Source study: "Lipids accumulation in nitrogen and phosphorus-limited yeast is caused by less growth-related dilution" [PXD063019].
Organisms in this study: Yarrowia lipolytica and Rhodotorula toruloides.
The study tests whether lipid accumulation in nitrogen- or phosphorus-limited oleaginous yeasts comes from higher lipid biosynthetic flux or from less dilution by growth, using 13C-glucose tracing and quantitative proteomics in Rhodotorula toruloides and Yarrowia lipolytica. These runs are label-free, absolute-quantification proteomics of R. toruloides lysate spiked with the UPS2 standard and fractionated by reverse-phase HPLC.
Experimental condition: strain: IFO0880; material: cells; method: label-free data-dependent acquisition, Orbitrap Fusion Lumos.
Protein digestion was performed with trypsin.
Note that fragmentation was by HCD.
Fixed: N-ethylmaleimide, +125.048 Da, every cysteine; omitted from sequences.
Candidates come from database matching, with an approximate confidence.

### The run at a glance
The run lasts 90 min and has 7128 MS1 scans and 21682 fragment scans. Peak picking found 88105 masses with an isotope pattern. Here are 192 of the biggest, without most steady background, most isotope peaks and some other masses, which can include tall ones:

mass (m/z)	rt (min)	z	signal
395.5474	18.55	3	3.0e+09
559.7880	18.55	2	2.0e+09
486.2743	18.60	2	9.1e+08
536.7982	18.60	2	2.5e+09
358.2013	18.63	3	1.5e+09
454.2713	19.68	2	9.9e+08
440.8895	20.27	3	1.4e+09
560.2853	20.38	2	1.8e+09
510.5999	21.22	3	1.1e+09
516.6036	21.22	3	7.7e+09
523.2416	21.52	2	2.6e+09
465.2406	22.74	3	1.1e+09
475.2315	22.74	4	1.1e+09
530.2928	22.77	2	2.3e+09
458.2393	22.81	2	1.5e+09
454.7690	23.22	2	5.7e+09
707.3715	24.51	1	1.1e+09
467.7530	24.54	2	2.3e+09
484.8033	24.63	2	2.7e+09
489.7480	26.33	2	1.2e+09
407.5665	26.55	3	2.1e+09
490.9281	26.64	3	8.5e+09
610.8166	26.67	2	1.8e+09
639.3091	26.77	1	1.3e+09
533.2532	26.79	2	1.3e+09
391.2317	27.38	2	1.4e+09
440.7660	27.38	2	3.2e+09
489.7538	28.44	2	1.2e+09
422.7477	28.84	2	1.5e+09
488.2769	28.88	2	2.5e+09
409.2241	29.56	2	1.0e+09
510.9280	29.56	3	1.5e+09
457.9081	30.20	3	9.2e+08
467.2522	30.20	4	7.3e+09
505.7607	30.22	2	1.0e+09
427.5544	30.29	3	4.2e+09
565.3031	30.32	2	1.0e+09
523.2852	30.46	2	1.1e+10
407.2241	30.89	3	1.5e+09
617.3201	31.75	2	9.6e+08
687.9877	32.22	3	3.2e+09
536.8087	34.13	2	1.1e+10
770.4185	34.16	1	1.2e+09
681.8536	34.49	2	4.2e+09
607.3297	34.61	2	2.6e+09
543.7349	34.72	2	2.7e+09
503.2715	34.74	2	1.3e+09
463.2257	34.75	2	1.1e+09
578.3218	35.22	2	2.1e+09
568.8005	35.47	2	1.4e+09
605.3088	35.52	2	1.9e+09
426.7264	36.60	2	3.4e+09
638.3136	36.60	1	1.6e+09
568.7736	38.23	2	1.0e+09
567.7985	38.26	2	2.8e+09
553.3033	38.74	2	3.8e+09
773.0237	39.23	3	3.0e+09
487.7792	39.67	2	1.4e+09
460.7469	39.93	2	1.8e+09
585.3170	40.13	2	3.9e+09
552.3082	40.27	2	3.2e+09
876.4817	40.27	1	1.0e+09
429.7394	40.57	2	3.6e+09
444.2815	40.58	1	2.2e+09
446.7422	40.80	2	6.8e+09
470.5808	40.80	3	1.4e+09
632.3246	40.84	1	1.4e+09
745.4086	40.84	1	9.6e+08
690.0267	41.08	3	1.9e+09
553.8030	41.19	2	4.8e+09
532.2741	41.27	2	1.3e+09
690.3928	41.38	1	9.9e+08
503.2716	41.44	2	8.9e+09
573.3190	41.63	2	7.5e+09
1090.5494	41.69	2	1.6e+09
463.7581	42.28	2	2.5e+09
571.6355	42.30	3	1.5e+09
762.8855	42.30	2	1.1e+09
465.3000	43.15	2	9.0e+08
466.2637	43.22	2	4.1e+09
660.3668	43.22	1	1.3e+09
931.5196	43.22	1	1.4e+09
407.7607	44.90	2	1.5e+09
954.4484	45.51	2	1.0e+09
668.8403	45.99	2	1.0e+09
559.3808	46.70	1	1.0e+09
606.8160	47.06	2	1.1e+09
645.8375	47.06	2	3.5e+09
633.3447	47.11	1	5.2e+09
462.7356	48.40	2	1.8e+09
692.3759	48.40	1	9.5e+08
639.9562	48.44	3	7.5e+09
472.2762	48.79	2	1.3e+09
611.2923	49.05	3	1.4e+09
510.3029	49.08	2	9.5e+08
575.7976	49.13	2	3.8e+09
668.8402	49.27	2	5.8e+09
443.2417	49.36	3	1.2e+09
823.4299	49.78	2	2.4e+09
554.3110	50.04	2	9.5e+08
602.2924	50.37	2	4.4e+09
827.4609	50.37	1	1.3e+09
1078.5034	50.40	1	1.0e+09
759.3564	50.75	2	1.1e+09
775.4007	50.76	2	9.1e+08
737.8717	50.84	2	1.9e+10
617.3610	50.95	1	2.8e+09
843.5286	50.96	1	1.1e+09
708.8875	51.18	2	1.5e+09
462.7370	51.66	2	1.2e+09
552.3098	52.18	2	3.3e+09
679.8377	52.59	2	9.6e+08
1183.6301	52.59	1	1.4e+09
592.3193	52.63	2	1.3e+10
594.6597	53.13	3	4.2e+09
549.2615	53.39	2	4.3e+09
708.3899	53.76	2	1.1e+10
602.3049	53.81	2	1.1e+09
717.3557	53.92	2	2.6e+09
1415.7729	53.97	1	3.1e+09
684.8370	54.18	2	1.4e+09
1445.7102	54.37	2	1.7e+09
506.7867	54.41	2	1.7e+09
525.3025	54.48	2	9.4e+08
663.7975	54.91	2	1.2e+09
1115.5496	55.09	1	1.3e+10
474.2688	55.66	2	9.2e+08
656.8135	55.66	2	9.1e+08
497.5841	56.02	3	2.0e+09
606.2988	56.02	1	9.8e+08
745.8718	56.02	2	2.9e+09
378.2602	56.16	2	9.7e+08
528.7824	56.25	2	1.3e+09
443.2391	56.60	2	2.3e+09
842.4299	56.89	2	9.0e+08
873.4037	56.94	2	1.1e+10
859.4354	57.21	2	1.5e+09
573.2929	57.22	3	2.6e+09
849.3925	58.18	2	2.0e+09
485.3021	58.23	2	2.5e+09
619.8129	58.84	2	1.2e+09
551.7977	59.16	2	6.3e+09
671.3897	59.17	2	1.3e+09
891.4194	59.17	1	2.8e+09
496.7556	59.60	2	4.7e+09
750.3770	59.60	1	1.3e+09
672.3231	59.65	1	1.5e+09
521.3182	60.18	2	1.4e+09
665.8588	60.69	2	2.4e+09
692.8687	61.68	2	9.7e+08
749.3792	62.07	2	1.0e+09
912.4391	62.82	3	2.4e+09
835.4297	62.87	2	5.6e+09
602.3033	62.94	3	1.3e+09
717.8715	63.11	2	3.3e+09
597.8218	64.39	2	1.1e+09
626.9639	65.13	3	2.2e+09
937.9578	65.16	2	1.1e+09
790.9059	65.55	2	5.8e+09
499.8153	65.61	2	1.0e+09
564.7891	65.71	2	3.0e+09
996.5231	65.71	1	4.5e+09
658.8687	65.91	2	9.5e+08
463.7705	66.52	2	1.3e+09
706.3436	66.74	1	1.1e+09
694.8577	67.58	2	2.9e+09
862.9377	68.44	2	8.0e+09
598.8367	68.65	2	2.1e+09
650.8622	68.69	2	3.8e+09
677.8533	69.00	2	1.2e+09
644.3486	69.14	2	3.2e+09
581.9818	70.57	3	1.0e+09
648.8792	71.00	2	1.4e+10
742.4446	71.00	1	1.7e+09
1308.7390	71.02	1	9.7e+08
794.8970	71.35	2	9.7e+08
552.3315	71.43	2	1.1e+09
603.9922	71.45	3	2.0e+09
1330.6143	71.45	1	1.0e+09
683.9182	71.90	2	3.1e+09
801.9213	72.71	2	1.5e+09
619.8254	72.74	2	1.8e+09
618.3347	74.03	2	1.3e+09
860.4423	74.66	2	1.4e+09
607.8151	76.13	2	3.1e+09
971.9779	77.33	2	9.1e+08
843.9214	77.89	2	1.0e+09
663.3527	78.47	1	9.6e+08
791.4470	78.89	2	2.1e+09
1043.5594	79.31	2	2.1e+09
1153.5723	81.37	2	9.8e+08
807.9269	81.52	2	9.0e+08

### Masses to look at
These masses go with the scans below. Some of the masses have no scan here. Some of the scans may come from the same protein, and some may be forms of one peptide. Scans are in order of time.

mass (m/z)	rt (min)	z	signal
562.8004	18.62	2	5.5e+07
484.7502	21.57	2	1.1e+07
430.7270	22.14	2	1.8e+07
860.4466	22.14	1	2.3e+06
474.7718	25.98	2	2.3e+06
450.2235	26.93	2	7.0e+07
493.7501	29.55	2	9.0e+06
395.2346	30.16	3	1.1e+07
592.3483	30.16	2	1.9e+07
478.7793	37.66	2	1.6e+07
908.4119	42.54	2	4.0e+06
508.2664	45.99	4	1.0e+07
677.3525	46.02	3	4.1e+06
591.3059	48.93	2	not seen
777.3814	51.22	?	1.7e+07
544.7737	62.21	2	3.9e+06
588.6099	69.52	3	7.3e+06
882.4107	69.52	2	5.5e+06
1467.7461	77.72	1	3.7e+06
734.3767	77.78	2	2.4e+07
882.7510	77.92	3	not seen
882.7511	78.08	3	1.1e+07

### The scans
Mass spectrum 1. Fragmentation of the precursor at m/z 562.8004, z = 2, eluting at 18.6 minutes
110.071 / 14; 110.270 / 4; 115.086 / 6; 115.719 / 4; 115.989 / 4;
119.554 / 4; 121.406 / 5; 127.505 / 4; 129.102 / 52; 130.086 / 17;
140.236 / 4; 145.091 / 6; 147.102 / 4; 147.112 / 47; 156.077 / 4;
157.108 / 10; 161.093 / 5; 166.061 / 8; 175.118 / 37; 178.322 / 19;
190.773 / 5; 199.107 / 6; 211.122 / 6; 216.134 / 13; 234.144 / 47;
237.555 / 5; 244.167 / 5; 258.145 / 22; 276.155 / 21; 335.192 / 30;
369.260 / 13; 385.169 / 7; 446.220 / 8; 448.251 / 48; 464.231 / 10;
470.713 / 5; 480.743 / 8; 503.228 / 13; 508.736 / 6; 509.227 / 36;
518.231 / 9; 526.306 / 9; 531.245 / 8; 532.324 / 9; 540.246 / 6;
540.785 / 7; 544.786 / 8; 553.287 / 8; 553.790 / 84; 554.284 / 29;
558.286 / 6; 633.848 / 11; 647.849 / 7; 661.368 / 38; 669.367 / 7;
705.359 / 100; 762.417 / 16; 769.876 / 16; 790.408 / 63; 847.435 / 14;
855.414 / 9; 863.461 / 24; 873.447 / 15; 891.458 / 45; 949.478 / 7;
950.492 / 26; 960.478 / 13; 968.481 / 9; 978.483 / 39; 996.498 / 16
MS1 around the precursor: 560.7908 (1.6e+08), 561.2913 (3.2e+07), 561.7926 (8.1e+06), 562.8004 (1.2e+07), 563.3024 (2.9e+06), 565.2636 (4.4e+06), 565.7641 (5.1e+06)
Match: RIVYEETSK
Match probability: 99%
Alternatives: none in contention
From: Phosphoenolpyruvate carboxykinase (ATP) (AAT19DRAFT_10841, A0A2S9ZY59)
Peaks accounted for:
y1 147.112
y2 234.144
y3 335.192
y4 464.231
y7 855.414
y8 968.481
b3 369.260
b4 532.324
b5 661.368
b6 790.408
b7 891.458
b8 978.483
y1-H2O 129.102
y1-NH3 130.086
y2-H2O 216.134
y4-H2O 446.220
y8-H2O 950.492
b7-H2O 873.447
b8-H2O 960.478
b8-H2O 2+ 480.743
a6 762.417
a7 863.461
p-H2O 2+ 553.790
p-NH3 2+ 554.284

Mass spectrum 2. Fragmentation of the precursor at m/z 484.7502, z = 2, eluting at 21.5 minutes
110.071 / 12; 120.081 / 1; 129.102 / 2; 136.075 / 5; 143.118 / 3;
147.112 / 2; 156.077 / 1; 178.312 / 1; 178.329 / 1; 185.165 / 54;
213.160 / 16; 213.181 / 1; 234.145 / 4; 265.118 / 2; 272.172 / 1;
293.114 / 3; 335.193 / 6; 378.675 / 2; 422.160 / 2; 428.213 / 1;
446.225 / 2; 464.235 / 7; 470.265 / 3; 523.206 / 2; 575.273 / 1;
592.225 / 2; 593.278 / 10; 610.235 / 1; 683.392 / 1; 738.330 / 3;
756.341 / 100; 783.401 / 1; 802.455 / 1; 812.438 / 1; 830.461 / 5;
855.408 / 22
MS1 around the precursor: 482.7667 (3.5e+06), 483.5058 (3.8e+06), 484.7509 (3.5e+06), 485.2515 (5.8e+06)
Against scan 1, this peptide measures about 156.10 Da lighter. The peaks in common include that scan's y1, y2, y3, y4 and y7. Shifted by that mass: scan 1's b3 to 213.160 (b2 here).
Match: IVYEETSK
Match probability: 99%
Alternatives: none in contention
From: Phosphoenolpyruvate carboxykinase (ATP) (AAT19DRAFT_10841, A0A2S9ZY59)
Peaks accounted for:
y1 147.112
y2 234.145
y3 335.193
y4 464.235
y5 593.278
y6 756.341
y6 2+ 378.675
y7 855.408
y7 2+ 428.213
b2 213.160
y1-H2O 129.102
y4-H2O 446.225
y5-H2O 575.273
y6-H2O 738.330
a2 185.165
int. YE-CO 265.118
int. YE 293.114
int. YEET 523.206
immonium Y 136.075

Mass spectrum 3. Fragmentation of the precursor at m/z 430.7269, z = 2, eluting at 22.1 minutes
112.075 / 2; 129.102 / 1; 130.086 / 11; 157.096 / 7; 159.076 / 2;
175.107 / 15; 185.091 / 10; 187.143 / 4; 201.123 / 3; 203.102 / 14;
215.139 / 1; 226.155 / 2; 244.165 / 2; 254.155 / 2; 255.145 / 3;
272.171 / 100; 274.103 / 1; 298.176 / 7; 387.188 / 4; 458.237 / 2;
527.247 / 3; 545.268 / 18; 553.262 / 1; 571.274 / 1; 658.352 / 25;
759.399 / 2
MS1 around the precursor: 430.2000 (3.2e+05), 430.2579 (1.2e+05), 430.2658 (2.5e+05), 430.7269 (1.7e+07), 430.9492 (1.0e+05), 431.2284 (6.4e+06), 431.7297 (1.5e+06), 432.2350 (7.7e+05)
Match: TTLSADPR
Match probability: 99%
Alternatives: none in contention
From: Phosphoenolpyruvate carboxykinase (ATP) (AAT19DRAFT_10841, A0A2S9ZY59)
Peaks accounted for:
y2 272.171
y4 458.237
y5 545.268
y6 658.352
y7 759.399
b2 203.102
y2-NH3 255.145
b2-H2O 185.091
b3-H2O 298.176
b6-H2O 571.274
a2 175.107
int. SA 159.076
int. TL-CO 187.143
int. LS 201.123
int. TL 215.139
int. SAD 274.103
int. LSAD 387.188

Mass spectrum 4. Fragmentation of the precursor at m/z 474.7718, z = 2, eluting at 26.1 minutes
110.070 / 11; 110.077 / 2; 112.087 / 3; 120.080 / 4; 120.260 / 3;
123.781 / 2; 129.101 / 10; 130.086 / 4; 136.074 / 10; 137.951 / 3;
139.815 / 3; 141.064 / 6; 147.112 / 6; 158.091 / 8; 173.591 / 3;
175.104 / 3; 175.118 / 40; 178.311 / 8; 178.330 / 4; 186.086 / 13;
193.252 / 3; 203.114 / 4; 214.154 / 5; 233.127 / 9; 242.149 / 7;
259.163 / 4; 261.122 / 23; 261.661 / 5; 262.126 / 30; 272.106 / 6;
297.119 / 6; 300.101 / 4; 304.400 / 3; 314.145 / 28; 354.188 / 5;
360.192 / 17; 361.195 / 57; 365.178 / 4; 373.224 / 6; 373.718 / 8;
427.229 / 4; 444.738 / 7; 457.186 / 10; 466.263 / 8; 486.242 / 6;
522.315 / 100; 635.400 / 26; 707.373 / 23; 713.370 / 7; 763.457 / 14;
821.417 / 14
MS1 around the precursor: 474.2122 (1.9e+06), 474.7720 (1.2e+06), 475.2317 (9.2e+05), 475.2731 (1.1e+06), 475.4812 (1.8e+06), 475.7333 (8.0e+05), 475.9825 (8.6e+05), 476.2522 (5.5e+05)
Match: ANQLPLHR
Match probability: 90%
Alternatives: none in contention
From: RHTO0S13e03554g1_1 (RHTO0S_13e03554g, A0A061BGA7)
Peaks accounted for:
y1 175.118
y4 522.315
y4 2+ 261.661
y5 635.400
y6 763.457
b2 186.086
b3 314.145
b4 427.229
y6-NH3 2+ 373.718
b3-NH3 297.119
a2 158.091
p-NH3 2+ 466.263
int. QL-CO 214.154
int. QL 242.149
immonium H 110.070
immonium R-NH3 112.087

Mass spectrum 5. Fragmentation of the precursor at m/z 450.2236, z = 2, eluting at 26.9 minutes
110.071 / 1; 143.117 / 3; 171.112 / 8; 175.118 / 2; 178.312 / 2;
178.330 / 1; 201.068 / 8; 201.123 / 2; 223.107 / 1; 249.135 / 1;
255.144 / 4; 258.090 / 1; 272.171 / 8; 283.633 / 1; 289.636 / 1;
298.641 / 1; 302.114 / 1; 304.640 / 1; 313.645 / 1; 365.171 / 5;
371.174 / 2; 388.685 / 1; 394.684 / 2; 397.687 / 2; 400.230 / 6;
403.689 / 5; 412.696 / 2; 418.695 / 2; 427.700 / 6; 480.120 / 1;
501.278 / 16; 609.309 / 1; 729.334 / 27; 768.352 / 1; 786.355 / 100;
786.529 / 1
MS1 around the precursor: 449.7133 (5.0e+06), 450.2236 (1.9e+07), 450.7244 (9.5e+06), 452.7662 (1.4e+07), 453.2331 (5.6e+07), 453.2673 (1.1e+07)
Match: IGCTQPR
Match probability: 99%
Alternatives: none in contention
From: RNA helicase (FGENESH: predicted gene_10.263, A0A0K3CM74)
Peaks accounted for:
y1 175.118
y2 272.171
y3 400.230
y4 501.278
y5 729.334
y5 2+ 365.171
y6 786.355
b2 171.112
y2-NH3 255.144
a2 143.117
a3 371.174

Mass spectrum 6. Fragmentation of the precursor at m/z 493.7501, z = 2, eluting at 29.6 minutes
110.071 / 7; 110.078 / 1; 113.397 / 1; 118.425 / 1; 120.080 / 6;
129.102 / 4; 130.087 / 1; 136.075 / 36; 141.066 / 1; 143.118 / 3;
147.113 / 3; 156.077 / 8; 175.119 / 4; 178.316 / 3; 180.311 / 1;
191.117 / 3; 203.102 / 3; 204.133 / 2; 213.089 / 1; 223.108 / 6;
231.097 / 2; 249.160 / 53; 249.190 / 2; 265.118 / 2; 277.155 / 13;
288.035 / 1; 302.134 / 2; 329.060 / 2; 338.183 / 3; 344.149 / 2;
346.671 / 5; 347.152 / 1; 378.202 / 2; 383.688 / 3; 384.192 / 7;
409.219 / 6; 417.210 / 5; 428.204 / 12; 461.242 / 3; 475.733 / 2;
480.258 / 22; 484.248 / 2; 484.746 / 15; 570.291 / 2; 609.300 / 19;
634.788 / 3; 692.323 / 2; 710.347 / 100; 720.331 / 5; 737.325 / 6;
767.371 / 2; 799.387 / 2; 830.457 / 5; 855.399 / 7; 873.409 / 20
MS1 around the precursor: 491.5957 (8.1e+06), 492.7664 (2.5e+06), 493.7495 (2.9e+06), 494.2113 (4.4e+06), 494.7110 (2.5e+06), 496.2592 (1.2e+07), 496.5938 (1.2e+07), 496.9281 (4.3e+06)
Match: LYTEAAYR
Match probability: 99%
Alternatives: none in contention
From: RNA helicase (FGENESH: predicted gene_10.263, A0A0K3CM74)
Peaks accounted for:
y1 175.119
y2 338.183
y3 409.219
y4 480.258
y5 609.300
y6 710.347
y7 873.409
b2 277.155
b3 378.202
y6-H2O 2+ 346.671
y7-H2O 855.399
y7-H2O 2+ 428.204
a2 249.160
p-H2O 2+ 484.746
int. TE-CO 203.102
int. TE-H2O 213.089
int. TE 231.097
int. YT 265.118
int. TEA 302.134
immonium Y 136.075

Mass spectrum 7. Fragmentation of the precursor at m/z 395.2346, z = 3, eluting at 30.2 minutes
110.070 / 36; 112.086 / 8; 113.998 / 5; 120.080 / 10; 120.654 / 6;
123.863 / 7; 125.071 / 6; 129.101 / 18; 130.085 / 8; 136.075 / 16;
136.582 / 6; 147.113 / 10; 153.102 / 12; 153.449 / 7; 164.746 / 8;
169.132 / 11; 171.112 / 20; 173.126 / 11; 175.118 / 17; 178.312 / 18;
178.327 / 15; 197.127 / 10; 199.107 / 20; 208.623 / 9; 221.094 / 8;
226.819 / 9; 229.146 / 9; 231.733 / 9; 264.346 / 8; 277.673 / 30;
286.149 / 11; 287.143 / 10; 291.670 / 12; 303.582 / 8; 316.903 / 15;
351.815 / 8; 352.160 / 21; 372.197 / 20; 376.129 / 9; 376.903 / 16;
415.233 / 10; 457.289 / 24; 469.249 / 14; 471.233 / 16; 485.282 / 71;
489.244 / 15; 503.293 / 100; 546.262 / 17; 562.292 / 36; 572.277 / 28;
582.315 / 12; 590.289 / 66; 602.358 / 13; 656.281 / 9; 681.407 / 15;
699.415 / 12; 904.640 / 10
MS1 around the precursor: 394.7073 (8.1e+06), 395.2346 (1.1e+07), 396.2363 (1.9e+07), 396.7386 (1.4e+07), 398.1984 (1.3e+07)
Match: ARSGIPVTVQR
Match probability: 90%
Alternatives: none in contention
From: FGENESH: predicted gene_6.393 protein (FGENESH: predicted gene_6.393, A0A0K3CGF0)
Peaks accounted for:
y1 175.118
y4 503.293
y5 602.358
y6 699.415
b4 372.197
b5 485.282
b6 2+ 291.670
b7 681.407
y2-NH3 286.149
a5 457.289
immonium R-NH3 112.086

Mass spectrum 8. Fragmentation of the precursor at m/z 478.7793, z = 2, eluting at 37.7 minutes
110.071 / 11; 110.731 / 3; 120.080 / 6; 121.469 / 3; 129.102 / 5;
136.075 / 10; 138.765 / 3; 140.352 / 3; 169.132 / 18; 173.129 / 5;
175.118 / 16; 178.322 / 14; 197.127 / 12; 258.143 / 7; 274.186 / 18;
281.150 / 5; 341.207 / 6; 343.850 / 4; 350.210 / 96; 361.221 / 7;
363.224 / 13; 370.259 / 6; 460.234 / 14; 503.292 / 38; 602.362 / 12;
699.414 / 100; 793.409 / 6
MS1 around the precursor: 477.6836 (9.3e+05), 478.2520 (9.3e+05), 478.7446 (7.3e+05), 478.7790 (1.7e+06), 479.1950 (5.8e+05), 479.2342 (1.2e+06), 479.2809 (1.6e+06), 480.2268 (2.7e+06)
Compared with scan 7, this peptide measures about 227.14 Da lighter. Recurring here: scan 7's y1, y4, y5 and y6. Moved by the same mass: that scan's b5 to 258.143 (b3 here).
Match: SGIPVTVQR
Match probability: 80%
Alternatives: another sequence or form (prob. 20%)
From: FGENESH: predicted gene_6.393 protein (FGENESH: predicted gene_6.393, A0A0K3CGF0), if the peptide is right
Peaks accounted for:
y1 175.118
y4 503.292
y5 602.362
y6 699.414
y6 2+ 350.210
b3 258.143
y6-H2O 2+ 341.207
int. PV-CO 169.132
int. PV 197.127

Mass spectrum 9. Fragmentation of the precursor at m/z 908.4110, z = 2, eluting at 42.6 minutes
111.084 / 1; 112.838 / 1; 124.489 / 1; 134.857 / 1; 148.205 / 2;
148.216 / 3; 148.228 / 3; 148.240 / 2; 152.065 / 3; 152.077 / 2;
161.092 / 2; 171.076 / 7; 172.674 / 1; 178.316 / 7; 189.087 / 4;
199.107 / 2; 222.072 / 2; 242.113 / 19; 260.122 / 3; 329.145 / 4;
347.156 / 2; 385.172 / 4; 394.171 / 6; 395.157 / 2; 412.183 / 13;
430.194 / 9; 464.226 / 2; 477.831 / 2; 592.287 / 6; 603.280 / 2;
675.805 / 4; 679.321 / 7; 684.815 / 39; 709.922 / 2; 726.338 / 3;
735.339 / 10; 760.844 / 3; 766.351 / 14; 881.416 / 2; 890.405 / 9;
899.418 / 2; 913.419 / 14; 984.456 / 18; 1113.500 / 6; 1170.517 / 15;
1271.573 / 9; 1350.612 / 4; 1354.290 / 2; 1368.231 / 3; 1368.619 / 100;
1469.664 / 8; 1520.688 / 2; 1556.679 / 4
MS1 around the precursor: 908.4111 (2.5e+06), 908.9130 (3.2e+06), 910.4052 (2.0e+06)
Match: STASTPTGEAFSSGASMAR
Match probability: 99%
Alternatives: none in contention
From: Uncharacterized protein (AAT19DRAFT_16831, A0A2T0A4G3)
Peaks accounted for:
y4 464.226
y6 592.287
y7 679.321
y8 766.351
y9 913.419
y10 984.456
y11 1113.500
y12 1170.517
y13 1271.573
y14 1368.619
y14 2+ 684.815
y15 1469.664
y15 2+ 735.339
b2 189.087
b3 260.122
b4 347.156
y14-H2O 1350.612
y14-H2O 2+ 675.805
y15-H2O 2+ 726.338
b2-H2O 171.076
b3-H2O 242.113
b4-H2O 329.145
b5-H2O 430.194
a2 161.092
int. TP 199.107
int. PTGE 385.172
int. PTGEAF 603.280

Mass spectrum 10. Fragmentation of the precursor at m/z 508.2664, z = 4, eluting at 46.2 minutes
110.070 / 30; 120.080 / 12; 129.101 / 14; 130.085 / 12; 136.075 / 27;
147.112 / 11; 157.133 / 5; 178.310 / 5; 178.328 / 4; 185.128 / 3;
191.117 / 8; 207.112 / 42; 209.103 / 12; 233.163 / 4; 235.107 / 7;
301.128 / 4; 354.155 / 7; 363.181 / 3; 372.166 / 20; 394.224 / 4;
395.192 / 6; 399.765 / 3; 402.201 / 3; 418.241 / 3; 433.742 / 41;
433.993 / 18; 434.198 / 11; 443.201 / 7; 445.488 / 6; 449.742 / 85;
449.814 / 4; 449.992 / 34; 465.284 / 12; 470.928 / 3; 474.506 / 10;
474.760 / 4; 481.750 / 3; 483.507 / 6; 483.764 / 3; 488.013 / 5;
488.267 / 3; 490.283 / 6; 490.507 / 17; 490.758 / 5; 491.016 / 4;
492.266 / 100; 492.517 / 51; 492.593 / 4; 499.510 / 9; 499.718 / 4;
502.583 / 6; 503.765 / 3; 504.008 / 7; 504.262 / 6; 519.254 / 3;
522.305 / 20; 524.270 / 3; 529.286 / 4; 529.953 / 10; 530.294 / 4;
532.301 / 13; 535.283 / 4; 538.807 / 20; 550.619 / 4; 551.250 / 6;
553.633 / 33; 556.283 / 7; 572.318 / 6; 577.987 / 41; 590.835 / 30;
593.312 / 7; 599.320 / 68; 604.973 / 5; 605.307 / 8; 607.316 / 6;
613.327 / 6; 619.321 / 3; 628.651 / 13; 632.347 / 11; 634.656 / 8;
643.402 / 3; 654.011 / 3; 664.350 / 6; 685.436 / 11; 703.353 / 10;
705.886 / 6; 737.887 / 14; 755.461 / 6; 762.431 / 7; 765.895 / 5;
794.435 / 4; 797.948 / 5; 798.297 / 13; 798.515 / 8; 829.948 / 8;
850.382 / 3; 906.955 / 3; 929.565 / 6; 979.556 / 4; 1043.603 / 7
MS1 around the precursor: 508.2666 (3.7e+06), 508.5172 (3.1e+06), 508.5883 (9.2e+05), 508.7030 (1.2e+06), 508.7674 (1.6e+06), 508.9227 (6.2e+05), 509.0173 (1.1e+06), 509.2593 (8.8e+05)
Match: AYHALFM(ox)HNMLIRPTAK
Match probability: 99%
Alternatives: none in contention
From: Phosphoenolpyruvate carboxykinase (ATP) (AAT19DRAFT_10841, A0A2S9ZY59)
Peaks accounted for:
y1 147.112
y6 685.436
y7 798.515
y7 2+ 399.765
y8 929.565
y8 2+ 465.284
y9 1043.603
y9 2+ 522.305
y10 2+ 590.835
y10 3+ 394.224
y11 2+ 664.350
y12 2+ 737.887
y12 3+ 492.266
y13 2+ 794.435
y13 3+ 529.953
y14 2+ 829.948
y14 3+ 553.633
y15 3+ 599.320
y15 4+ 449.742
y16 4+ 490.507
b2 235.107
b3 372.166
b4 443.201
b5 556.283
b6 703.353
b7 850.382
b9 2+ 551.250
b15 2+ 906.955
b15 3+ 604.973
b16 3+ 628.651
y1-H2O 129.101
y1-NH3 130.085
y12-CH4SO 2+ 705.886
y13-CH4SO 2+ 762.431
y14-CH4SO 2+ 797.948
b3-H2O 354.155
a2 207.112
p-H2O 4+ 503.765
p-NH3 4+ 504.008
int. AL-CO 157.133
int. AL 185.128
int. HA 209.103
int. YH 301.128
immonium H 110.070
immonium F 120.080
immonium Y 136.075
y15 4+ iso1 449.992
y16 4+ iso1 490.758
p-NH3 4+ iso1 504.262
b15 3+ iso1 605.307

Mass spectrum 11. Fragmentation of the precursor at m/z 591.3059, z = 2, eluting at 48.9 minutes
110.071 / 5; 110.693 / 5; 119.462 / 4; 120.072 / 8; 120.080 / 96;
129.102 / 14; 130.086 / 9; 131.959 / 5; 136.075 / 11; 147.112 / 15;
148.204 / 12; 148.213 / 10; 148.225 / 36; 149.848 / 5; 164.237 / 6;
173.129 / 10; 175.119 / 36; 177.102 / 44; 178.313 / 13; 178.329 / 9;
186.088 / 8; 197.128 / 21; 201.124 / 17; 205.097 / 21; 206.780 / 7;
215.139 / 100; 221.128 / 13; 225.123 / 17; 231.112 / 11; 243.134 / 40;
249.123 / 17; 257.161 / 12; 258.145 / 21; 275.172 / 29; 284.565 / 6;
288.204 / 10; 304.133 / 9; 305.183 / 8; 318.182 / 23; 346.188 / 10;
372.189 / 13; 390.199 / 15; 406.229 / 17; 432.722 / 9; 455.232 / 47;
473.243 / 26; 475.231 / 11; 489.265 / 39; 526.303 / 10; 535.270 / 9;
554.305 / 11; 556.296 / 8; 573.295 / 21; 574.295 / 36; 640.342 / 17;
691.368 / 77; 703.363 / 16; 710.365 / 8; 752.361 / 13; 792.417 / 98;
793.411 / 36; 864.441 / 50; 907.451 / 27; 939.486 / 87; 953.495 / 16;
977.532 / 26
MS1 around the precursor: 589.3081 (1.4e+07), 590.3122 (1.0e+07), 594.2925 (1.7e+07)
Match: ELFTVGETSAK
Match probability: 95%
Alternatives: none in contention
From: DNA replication complex GINS protein PSF3 (RHTO0S_03e09142g, A0A061ALE4)
Peaks accounted for:
y1 147.112
y3 305.183
y4 406.229
y5 535.270
y7 691.368
y7 2+ 346.188
y8 792.417
y9 939.486
b2 243.134
b3 390.199
y1-H2O 129.102
y1-NH3 130.086
y2-NH3 201.124
b2-H2O 225.123
b3-H2O 372.189
b4-H2O 473.243
a2 215.139
int. FT-CO 221.128
int. FT-H2O 231.112
int. FT 249.123
int. TVG 258.145
immonium F 120.080

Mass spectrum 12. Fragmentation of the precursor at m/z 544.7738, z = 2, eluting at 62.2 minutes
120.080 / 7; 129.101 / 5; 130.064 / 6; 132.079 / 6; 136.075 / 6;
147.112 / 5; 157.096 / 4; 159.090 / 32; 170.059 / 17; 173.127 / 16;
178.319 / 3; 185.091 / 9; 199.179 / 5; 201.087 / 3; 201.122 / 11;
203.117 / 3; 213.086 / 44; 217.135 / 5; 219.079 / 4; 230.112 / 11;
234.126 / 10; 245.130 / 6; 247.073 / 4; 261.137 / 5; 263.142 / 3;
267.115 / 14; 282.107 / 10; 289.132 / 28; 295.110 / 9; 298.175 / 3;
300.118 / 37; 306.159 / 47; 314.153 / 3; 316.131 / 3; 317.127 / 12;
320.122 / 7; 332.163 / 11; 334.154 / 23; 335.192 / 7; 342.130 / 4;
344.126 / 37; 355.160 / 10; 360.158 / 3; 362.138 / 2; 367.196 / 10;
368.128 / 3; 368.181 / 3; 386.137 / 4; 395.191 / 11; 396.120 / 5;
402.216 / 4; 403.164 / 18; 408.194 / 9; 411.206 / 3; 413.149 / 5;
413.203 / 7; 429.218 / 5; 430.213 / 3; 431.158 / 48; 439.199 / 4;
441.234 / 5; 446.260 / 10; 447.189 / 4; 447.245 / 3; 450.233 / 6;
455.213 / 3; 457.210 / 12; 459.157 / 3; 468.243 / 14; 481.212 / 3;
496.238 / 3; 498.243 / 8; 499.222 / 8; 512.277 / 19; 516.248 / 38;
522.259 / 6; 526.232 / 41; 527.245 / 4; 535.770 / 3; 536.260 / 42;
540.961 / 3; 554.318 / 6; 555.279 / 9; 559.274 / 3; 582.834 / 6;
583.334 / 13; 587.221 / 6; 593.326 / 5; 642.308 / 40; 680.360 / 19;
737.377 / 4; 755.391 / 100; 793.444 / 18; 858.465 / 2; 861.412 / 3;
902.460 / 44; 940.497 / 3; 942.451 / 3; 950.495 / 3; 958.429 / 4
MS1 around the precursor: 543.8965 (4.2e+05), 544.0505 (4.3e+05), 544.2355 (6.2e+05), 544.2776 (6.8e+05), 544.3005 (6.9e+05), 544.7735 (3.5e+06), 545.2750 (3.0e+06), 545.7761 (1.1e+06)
Match: WFLSGYTSK
Match probability: 99%
Alternatives: none in contention
From: Phosphoenolpyruvate carboxykinase (ATP) (AAT19DRAFT_10841, A0A2S9ZY59)
Peaks accounted for:
y1 147.112
y3 335.192
y5 555.279
y6 642.308
y7 755.391
y8 902.460
b2 334.154
y1-H2O 129.101
y7-H2O 737.377
a2 306.159
p-H2O 2+ 535.770
p-NH3 2+ 536.260
immonium F 120.080
immonium Y 136.075
immonium W 159.090

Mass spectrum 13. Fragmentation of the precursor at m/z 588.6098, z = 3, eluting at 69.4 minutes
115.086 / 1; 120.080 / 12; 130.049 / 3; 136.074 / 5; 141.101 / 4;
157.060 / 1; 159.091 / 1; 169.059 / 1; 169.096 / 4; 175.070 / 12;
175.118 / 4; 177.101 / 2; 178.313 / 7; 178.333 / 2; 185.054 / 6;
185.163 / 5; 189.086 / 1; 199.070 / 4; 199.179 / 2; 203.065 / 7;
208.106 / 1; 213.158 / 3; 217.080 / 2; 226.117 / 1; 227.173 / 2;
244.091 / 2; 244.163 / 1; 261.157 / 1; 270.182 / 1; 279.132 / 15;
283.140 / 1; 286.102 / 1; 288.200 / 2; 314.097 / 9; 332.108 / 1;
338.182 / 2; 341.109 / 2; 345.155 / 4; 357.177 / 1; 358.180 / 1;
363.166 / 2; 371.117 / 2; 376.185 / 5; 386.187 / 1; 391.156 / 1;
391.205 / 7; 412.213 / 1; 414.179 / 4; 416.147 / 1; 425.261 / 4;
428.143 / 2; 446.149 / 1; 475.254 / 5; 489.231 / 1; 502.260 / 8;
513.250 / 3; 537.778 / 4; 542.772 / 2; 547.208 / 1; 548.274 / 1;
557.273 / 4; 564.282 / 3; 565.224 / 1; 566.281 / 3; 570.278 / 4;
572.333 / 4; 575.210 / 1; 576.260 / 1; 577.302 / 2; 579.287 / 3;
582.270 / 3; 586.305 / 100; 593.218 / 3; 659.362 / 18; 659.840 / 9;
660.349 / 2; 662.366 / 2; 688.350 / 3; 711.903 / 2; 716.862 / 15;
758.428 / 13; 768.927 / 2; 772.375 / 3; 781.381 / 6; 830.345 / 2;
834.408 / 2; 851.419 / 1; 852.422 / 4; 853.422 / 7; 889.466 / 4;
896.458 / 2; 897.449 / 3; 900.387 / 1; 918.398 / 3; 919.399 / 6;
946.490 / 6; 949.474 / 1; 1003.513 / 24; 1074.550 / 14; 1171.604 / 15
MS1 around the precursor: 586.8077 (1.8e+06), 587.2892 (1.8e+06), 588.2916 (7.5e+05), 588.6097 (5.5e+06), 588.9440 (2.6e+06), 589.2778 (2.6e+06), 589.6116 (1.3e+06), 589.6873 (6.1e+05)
Match: DSEGGFPAGGMVSFHIR
Match probability: 99%
Alternatives: none in contention
From: cystathionine gamma-lyase (AAT19DRAFT_9499, A0A2T0A2E2)
Peaks accounted for:
y1 175.118
y2 288.200
y3 425.261
y4 572.333
y5 659.362
y6 758.428
y7 889.466
y8 946.490
y9 1003.513
y9 2+ 502.260
y10 1074.550
y10 2+ 537.778
y11 1171.604
y11 2+ 586.305
y12 2+ 659.840
y13 2+ 688.350
y14 2+ 716.862
y15 2+ 781.381
b2 203.065
b3 332.108
b5 446.149
b6 593.218
y11-H2O 2+ 577.302
y15-H2O 2+ 772.375
b2-H2O 185.054
b3-H2O 314.097
b4-H2O 371.117
b5-H2O 428.143
b6-H2O 575.210
a2 175.070
a6 565.224
int. PA-CO 141.101
int. PA 169.096
int. SE-CO 189.086
int. SE-H2O 199.070
int. SE 217.080
int. PAG 226.117
int. EGG 244.091
int. PAGG 283.140
int. PAGGM 414.179
int. PAGGMV 513.250
immonium F 120.080

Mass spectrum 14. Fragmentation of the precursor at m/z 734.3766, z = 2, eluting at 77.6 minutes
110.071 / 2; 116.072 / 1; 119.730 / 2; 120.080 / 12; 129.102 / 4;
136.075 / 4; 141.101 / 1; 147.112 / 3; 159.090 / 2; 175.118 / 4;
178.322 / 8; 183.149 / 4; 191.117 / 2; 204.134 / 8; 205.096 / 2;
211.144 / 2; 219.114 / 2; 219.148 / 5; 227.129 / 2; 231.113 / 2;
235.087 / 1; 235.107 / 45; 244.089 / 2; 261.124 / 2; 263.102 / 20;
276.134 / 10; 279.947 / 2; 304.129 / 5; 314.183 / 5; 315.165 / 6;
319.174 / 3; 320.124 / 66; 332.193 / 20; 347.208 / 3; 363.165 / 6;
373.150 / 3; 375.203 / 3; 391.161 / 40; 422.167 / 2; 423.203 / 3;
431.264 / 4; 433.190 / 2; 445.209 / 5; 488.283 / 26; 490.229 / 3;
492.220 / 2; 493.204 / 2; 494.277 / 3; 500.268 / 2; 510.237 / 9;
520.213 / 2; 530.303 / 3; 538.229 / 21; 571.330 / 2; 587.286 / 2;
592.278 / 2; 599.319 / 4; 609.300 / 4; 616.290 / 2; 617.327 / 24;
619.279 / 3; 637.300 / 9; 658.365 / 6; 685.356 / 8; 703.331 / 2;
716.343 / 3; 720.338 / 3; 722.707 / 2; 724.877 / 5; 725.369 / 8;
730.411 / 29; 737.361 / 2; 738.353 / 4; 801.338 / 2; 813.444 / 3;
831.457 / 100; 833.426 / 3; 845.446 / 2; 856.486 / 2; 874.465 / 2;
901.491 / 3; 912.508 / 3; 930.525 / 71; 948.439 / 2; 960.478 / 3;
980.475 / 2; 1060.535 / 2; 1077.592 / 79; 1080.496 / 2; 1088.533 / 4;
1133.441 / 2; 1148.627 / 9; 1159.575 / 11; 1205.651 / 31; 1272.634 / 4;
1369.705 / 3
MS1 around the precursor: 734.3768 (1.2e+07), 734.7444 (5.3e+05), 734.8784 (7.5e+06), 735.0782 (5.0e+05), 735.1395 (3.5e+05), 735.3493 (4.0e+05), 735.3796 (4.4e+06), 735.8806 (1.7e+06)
Match: DFGAFVTLEGVQGK
Match probability: 99%
Alternatives: none in contention
From: RNA helicase (FGENESH: predicted gene_10.263, A0A0K3CM74)
Peaks accounted for:
y1 147.112
y2 204.134
y3 332.193
y4 431.264
y5 488.283
y6 617.327
y7 730.411
y8 831.457
y9 930.525
y10 1077.592
y11 1148.627
y12 1205.651
b2 263.102
b3 320.124
b4 391.161
b5 538.229
b6 637.300
b9 980.475
y1-H2O 129.102
y3-H2O 314.183
y3-NH3 315.165
y6-H2O 599.319
y8-H2O 813.444
y9-H2O 912.508
b4-H2O 373.150
b5-H2O 520.213
b7-H2O 720.338
b8-H2O 833.426
a2 235.107
a4 363.165
a5 510.237
a6 609.300
p-H2O 2+ 725.369
int. AF-CO 191.117
int. FG 205.096
int. AF 219.114
int. FGA 276.134
int. GAFV 375.203
int. FGAF 423.203
immonium F 120.080

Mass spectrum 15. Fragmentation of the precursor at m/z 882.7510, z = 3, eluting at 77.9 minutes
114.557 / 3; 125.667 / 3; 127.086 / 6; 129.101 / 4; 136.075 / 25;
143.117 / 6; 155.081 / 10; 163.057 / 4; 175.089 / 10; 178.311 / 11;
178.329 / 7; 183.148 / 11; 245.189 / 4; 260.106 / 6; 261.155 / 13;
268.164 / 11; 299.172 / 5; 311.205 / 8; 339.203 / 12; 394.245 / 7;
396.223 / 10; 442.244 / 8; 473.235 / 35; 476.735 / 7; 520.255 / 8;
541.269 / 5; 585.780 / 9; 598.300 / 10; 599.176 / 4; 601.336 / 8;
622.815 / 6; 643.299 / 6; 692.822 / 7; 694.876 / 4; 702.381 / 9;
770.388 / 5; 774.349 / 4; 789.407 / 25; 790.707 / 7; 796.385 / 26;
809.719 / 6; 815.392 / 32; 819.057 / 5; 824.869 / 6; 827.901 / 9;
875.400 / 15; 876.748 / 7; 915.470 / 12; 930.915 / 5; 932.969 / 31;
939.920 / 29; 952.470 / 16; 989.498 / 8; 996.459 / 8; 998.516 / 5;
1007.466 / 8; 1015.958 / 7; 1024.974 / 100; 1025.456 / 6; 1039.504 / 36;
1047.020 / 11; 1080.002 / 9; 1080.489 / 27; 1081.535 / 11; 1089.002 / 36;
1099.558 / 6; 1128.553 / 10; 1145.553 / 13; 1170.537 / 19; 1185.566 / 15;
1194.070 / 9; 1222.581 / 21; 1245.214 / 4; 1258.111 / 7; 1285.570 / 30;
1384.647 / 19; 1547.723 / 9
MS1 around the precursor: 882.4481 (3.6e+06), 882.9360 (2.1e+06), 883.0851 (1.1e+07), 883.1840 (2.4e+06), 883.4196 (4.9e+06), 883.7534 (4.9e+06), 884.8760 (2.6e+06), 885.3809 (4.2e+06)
Match: MAGPLQGLETTYVDMSYSTKPDGGK
Match probability: 99%
Alternatives: none in contention
From: cystathionine gamma-lyase (AAT19DRAFT_9499, A0A2T0A2E2)
Peaks accounted for:
y3 261.155
y5 473.235
y6 601.336
y7 702.381
y8 789.407
y9 952.470
y9 2+ 476.735
y10 1039.504
y10 2+ 520.255
y11 1170.537
y11 2+ 585.780
y12 1285.570
y12 2+ 643.299
y13 1384.647
y13 2+ 692.822
y14 1547.723
y14 2+ 774.349
y15 2+ 824.869
y16 2+ 875.400
y17 2+ 939.920
y18 2+ 996.459
y19 2+ 1024.974
y20 2+ 1089.002
y21 2+ 1145.553
y22 2+ 1194.070
y22 3+ 796.385
y23 2+ 1222.581
y23 3+ 815.392
y24 2+ 1258.111
b3 260.106
b6 598.300
b11 1099.558
y1-H2O 129.101
y17-H2O 2+ 930.915
y19-H2O 2+ 1015.958
y20-H2O 2+ 1080.002
y20-NH3 2+ 1080.489
y22-NH3 2+ 1185.566
b11-H2O 1081.535
a2 175.089
p-H2O 3+ 876.748
int. GP-CO 127.086
int. GP 155.081
int. GPL 268.164
int. LQG 299.172
int. PLQ 339.203
int. GPLQ 396.223
immonium Y 136.075

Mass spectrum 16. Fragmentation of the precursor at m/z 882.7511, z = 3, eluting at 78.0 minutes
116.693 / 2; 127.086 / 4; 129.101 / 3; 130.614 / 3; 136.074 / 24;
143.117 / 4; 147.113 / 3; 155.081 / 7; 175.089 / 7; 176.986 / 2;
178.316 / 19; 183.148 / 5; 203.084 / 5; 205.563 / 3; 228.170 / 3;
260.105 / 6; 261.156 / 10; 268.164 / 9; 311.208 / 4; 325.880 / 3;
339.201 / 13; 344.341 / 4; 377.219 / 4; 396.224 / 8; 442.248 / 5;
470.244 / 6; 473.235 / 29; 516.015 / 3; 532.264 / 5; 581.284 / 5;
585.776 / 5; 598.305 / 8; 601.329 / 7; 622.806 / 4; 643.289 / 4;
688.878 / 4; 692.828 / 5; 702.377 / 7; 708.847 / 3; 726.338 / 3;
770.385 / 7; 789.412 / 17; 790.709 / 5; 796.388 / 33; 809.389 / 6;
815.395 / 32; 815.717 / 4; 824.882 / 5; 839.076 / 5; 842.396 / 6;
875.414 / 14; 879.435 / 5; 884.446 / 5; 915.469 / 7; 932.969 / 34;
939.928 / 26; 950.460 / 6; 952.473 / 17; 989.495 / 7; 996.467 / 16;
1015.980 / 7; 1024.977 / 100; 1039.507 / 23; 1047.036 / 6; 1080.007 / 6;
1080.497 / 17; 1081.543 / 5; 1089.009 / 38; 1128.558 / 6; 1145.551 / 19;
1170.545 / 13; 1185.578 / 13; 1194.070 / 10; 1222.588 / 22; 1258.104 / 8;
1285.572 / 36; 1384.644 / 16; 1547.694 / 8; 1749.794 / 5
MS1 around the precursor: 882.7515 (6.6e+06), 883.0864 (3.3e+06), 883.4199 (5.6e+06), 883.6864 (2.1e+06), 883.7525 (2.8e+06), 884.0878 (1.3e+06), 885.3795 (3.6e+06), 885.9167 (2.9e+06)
The same precursor as scan 15 and at about the same time. The peaks in common include scan 15's y19 2+, y20 2+, y21 2+, y22 2+, y22 3+, y23 2+, y23 3+ and y24 2+.
Match: MAGPLQGLETTYVDMSYSTKPDGGK
Match probability: 99%
Alternatives: none in contention
From: cystathionine gamma-lyase (AAT19DRAFT_9499, A0A2T0A2E2)
Peaks accounted for:
y1 147.113
y3 261.156
y5 473.235
y6 601.329
y7 702.377
y8 789.412
y9 952.473
y10 1039.507
y11 1170.545
y11 2+ 585.776
y12 1285.572
y12 2+ 643.289
y13 1384.644
y13 2+ 692.828
y14 1547.694
y15 2+ 824.882
y16 1749.794
y16 2+ 875.414
y17 2+ 939.928
y18 2+ 996.467
y19 2+ 1024.977
y20 2+ 1089.009
y21 2+ 1145.551
y22 2+ 1194.070
y22 3+ 796.388
y23 2+ 1222.588
y23 3+ 815.395
y24 2+ 1258.104
y24 3+ 839.076
b2 203.084
b3 260.105
b5 470.244
b6 598.305
y1-H2O 129.101
y19-H2O 2+ 1015.980
y20-H2O 2+ 1080.007
y20-NH3 2+ 1080.497
b9-H2O 879.435
b11-H2O 1081.543
a2 175.089
a5 442.248
int. GP-CO 127.086
int. GP 155.081
int. GPL 268.164
int. PLQ 339.201
int. GPLQ 396.224
immonium Y 136.074

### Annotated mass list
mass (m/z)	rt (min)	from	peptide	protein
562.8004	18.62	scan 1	RIVYEETSK	Phosphoenolpyruvate carboxykinase (ATP) (A0A2S9ZY59)
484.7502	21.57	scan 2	IVYEETSK	Phosphoenolpyruvate carboxykinase (ATP) (A0A2S9ZY59)
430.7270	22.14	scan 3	TTLSADPR	Phosphoenolpyruvate carboxykinase (ATP) (A0A2S9ZY59)
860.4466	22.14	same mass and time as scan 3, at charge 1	TTLSADPR	Phosphoenolpyruvate carboxykinase (ATP) (A0A2S9ZY59)
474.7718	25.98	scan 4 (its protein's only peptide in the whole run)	ANQLPLHR	RHTO0S13e03554g1_1 (A0A061BGA7) (rests on one peptide)
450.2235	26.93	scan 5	IGCTQPR	RNA helicase (A0A0K3CM74)
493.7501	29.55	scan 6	LYTEAAYR	RNA helicase (A0A0K3CM74)
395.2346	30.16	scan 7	ARSGIPVTVQR	FGENESH: predicted gene_6.393 protein (A0A0K3CGF0)
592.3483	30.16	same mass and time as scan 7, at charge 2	ARSGIPVTVQR	FGENESH: predicted gene_6.393 protein (A0A0K3CGF0)
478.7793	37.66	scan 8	SGIPVTVQR (uncertain)	FGENESH: predicted gene_6.393 protein (A0A0K3CGF0), if the peptide is right
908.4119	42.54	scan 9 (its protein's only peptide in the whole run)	STASTPTGEAFSSGASMAR	Uncharacterized protein (A0A2T0A4G3) (rests on one peptide)
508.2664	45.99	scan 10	AYHALFM(ox)HNMLIRPTAK	Phosphoenolpyruvate carboxykinase (ATP) (A0A2S9ZY59)
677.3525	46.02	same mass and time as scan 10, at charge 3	AYHALFM(ox)HNMLIRPTAK	Phosphoenolpyruvate carboxykinase (ATP) (A0A2S9ZY59)
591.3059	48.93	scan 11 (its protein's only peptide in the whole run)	ELFTVGETSAK	DNA replication complex GINS protein PSF3 (A0A061ALE4) (rests on one peptide)
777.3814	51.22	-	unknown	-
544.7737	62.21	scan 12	WFLSGYTSK	Phosphoenolpyruvate carboxykinase (ATP) (A0A2S9ZY59)
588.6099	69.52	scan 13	DSEGGFPAGGMVSFHIR	cystathionine gamma-lyase (A0A2T0A2E2)
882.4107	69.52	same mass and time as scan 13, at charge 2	DSEGGFPAGGMVSFHIR	cystathionine gamma-lyase (A0A2T0A2E2)
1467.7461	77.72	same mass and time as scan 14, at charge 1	DFGAFVTLEGVQGK	RNA helicase (A0A0K3CM74)
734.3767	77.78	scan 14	DFGAFVTLEGVQGK	RNA helicase (A0A0K3CM74)
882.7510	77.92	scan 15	MAGPLQGLETTYVDMSYSTKPDGGK	cystathionine gamma-lyase (A0A2T0A2E2)
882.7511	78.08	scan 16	MAGPLQGLETTYVDMSYSTKPDGGK	cystathionine gamma-lyase (A0A2T0A2E2)

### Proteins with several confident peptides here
- Scans 1, 2, 3, 10 and 12: 5 peptides of Phosphoenolpyruvate carboxykinase (ATP) (AAT19DRAFT_10841, A0A2S9ZY59). These scans cover residues 193-201, 259-275, 373-380 and 501-509 of its 662 residues.
- Scans 5, 6 and 14: 3 peptides of RNA helicase (FGENESH: predicted gene_10.263, A0A0K3CM74). These scans cover residues 273-286, 617-623 and 906-913 of its 1272 residues.
- Scans 13, 15 and 16: 2 peptides of cystathionine gamma-lyase (AAT19DRAFT_9499, A0A2T0A2E2). These scans cover residues 152-176 and 381-397 of its 485 residues.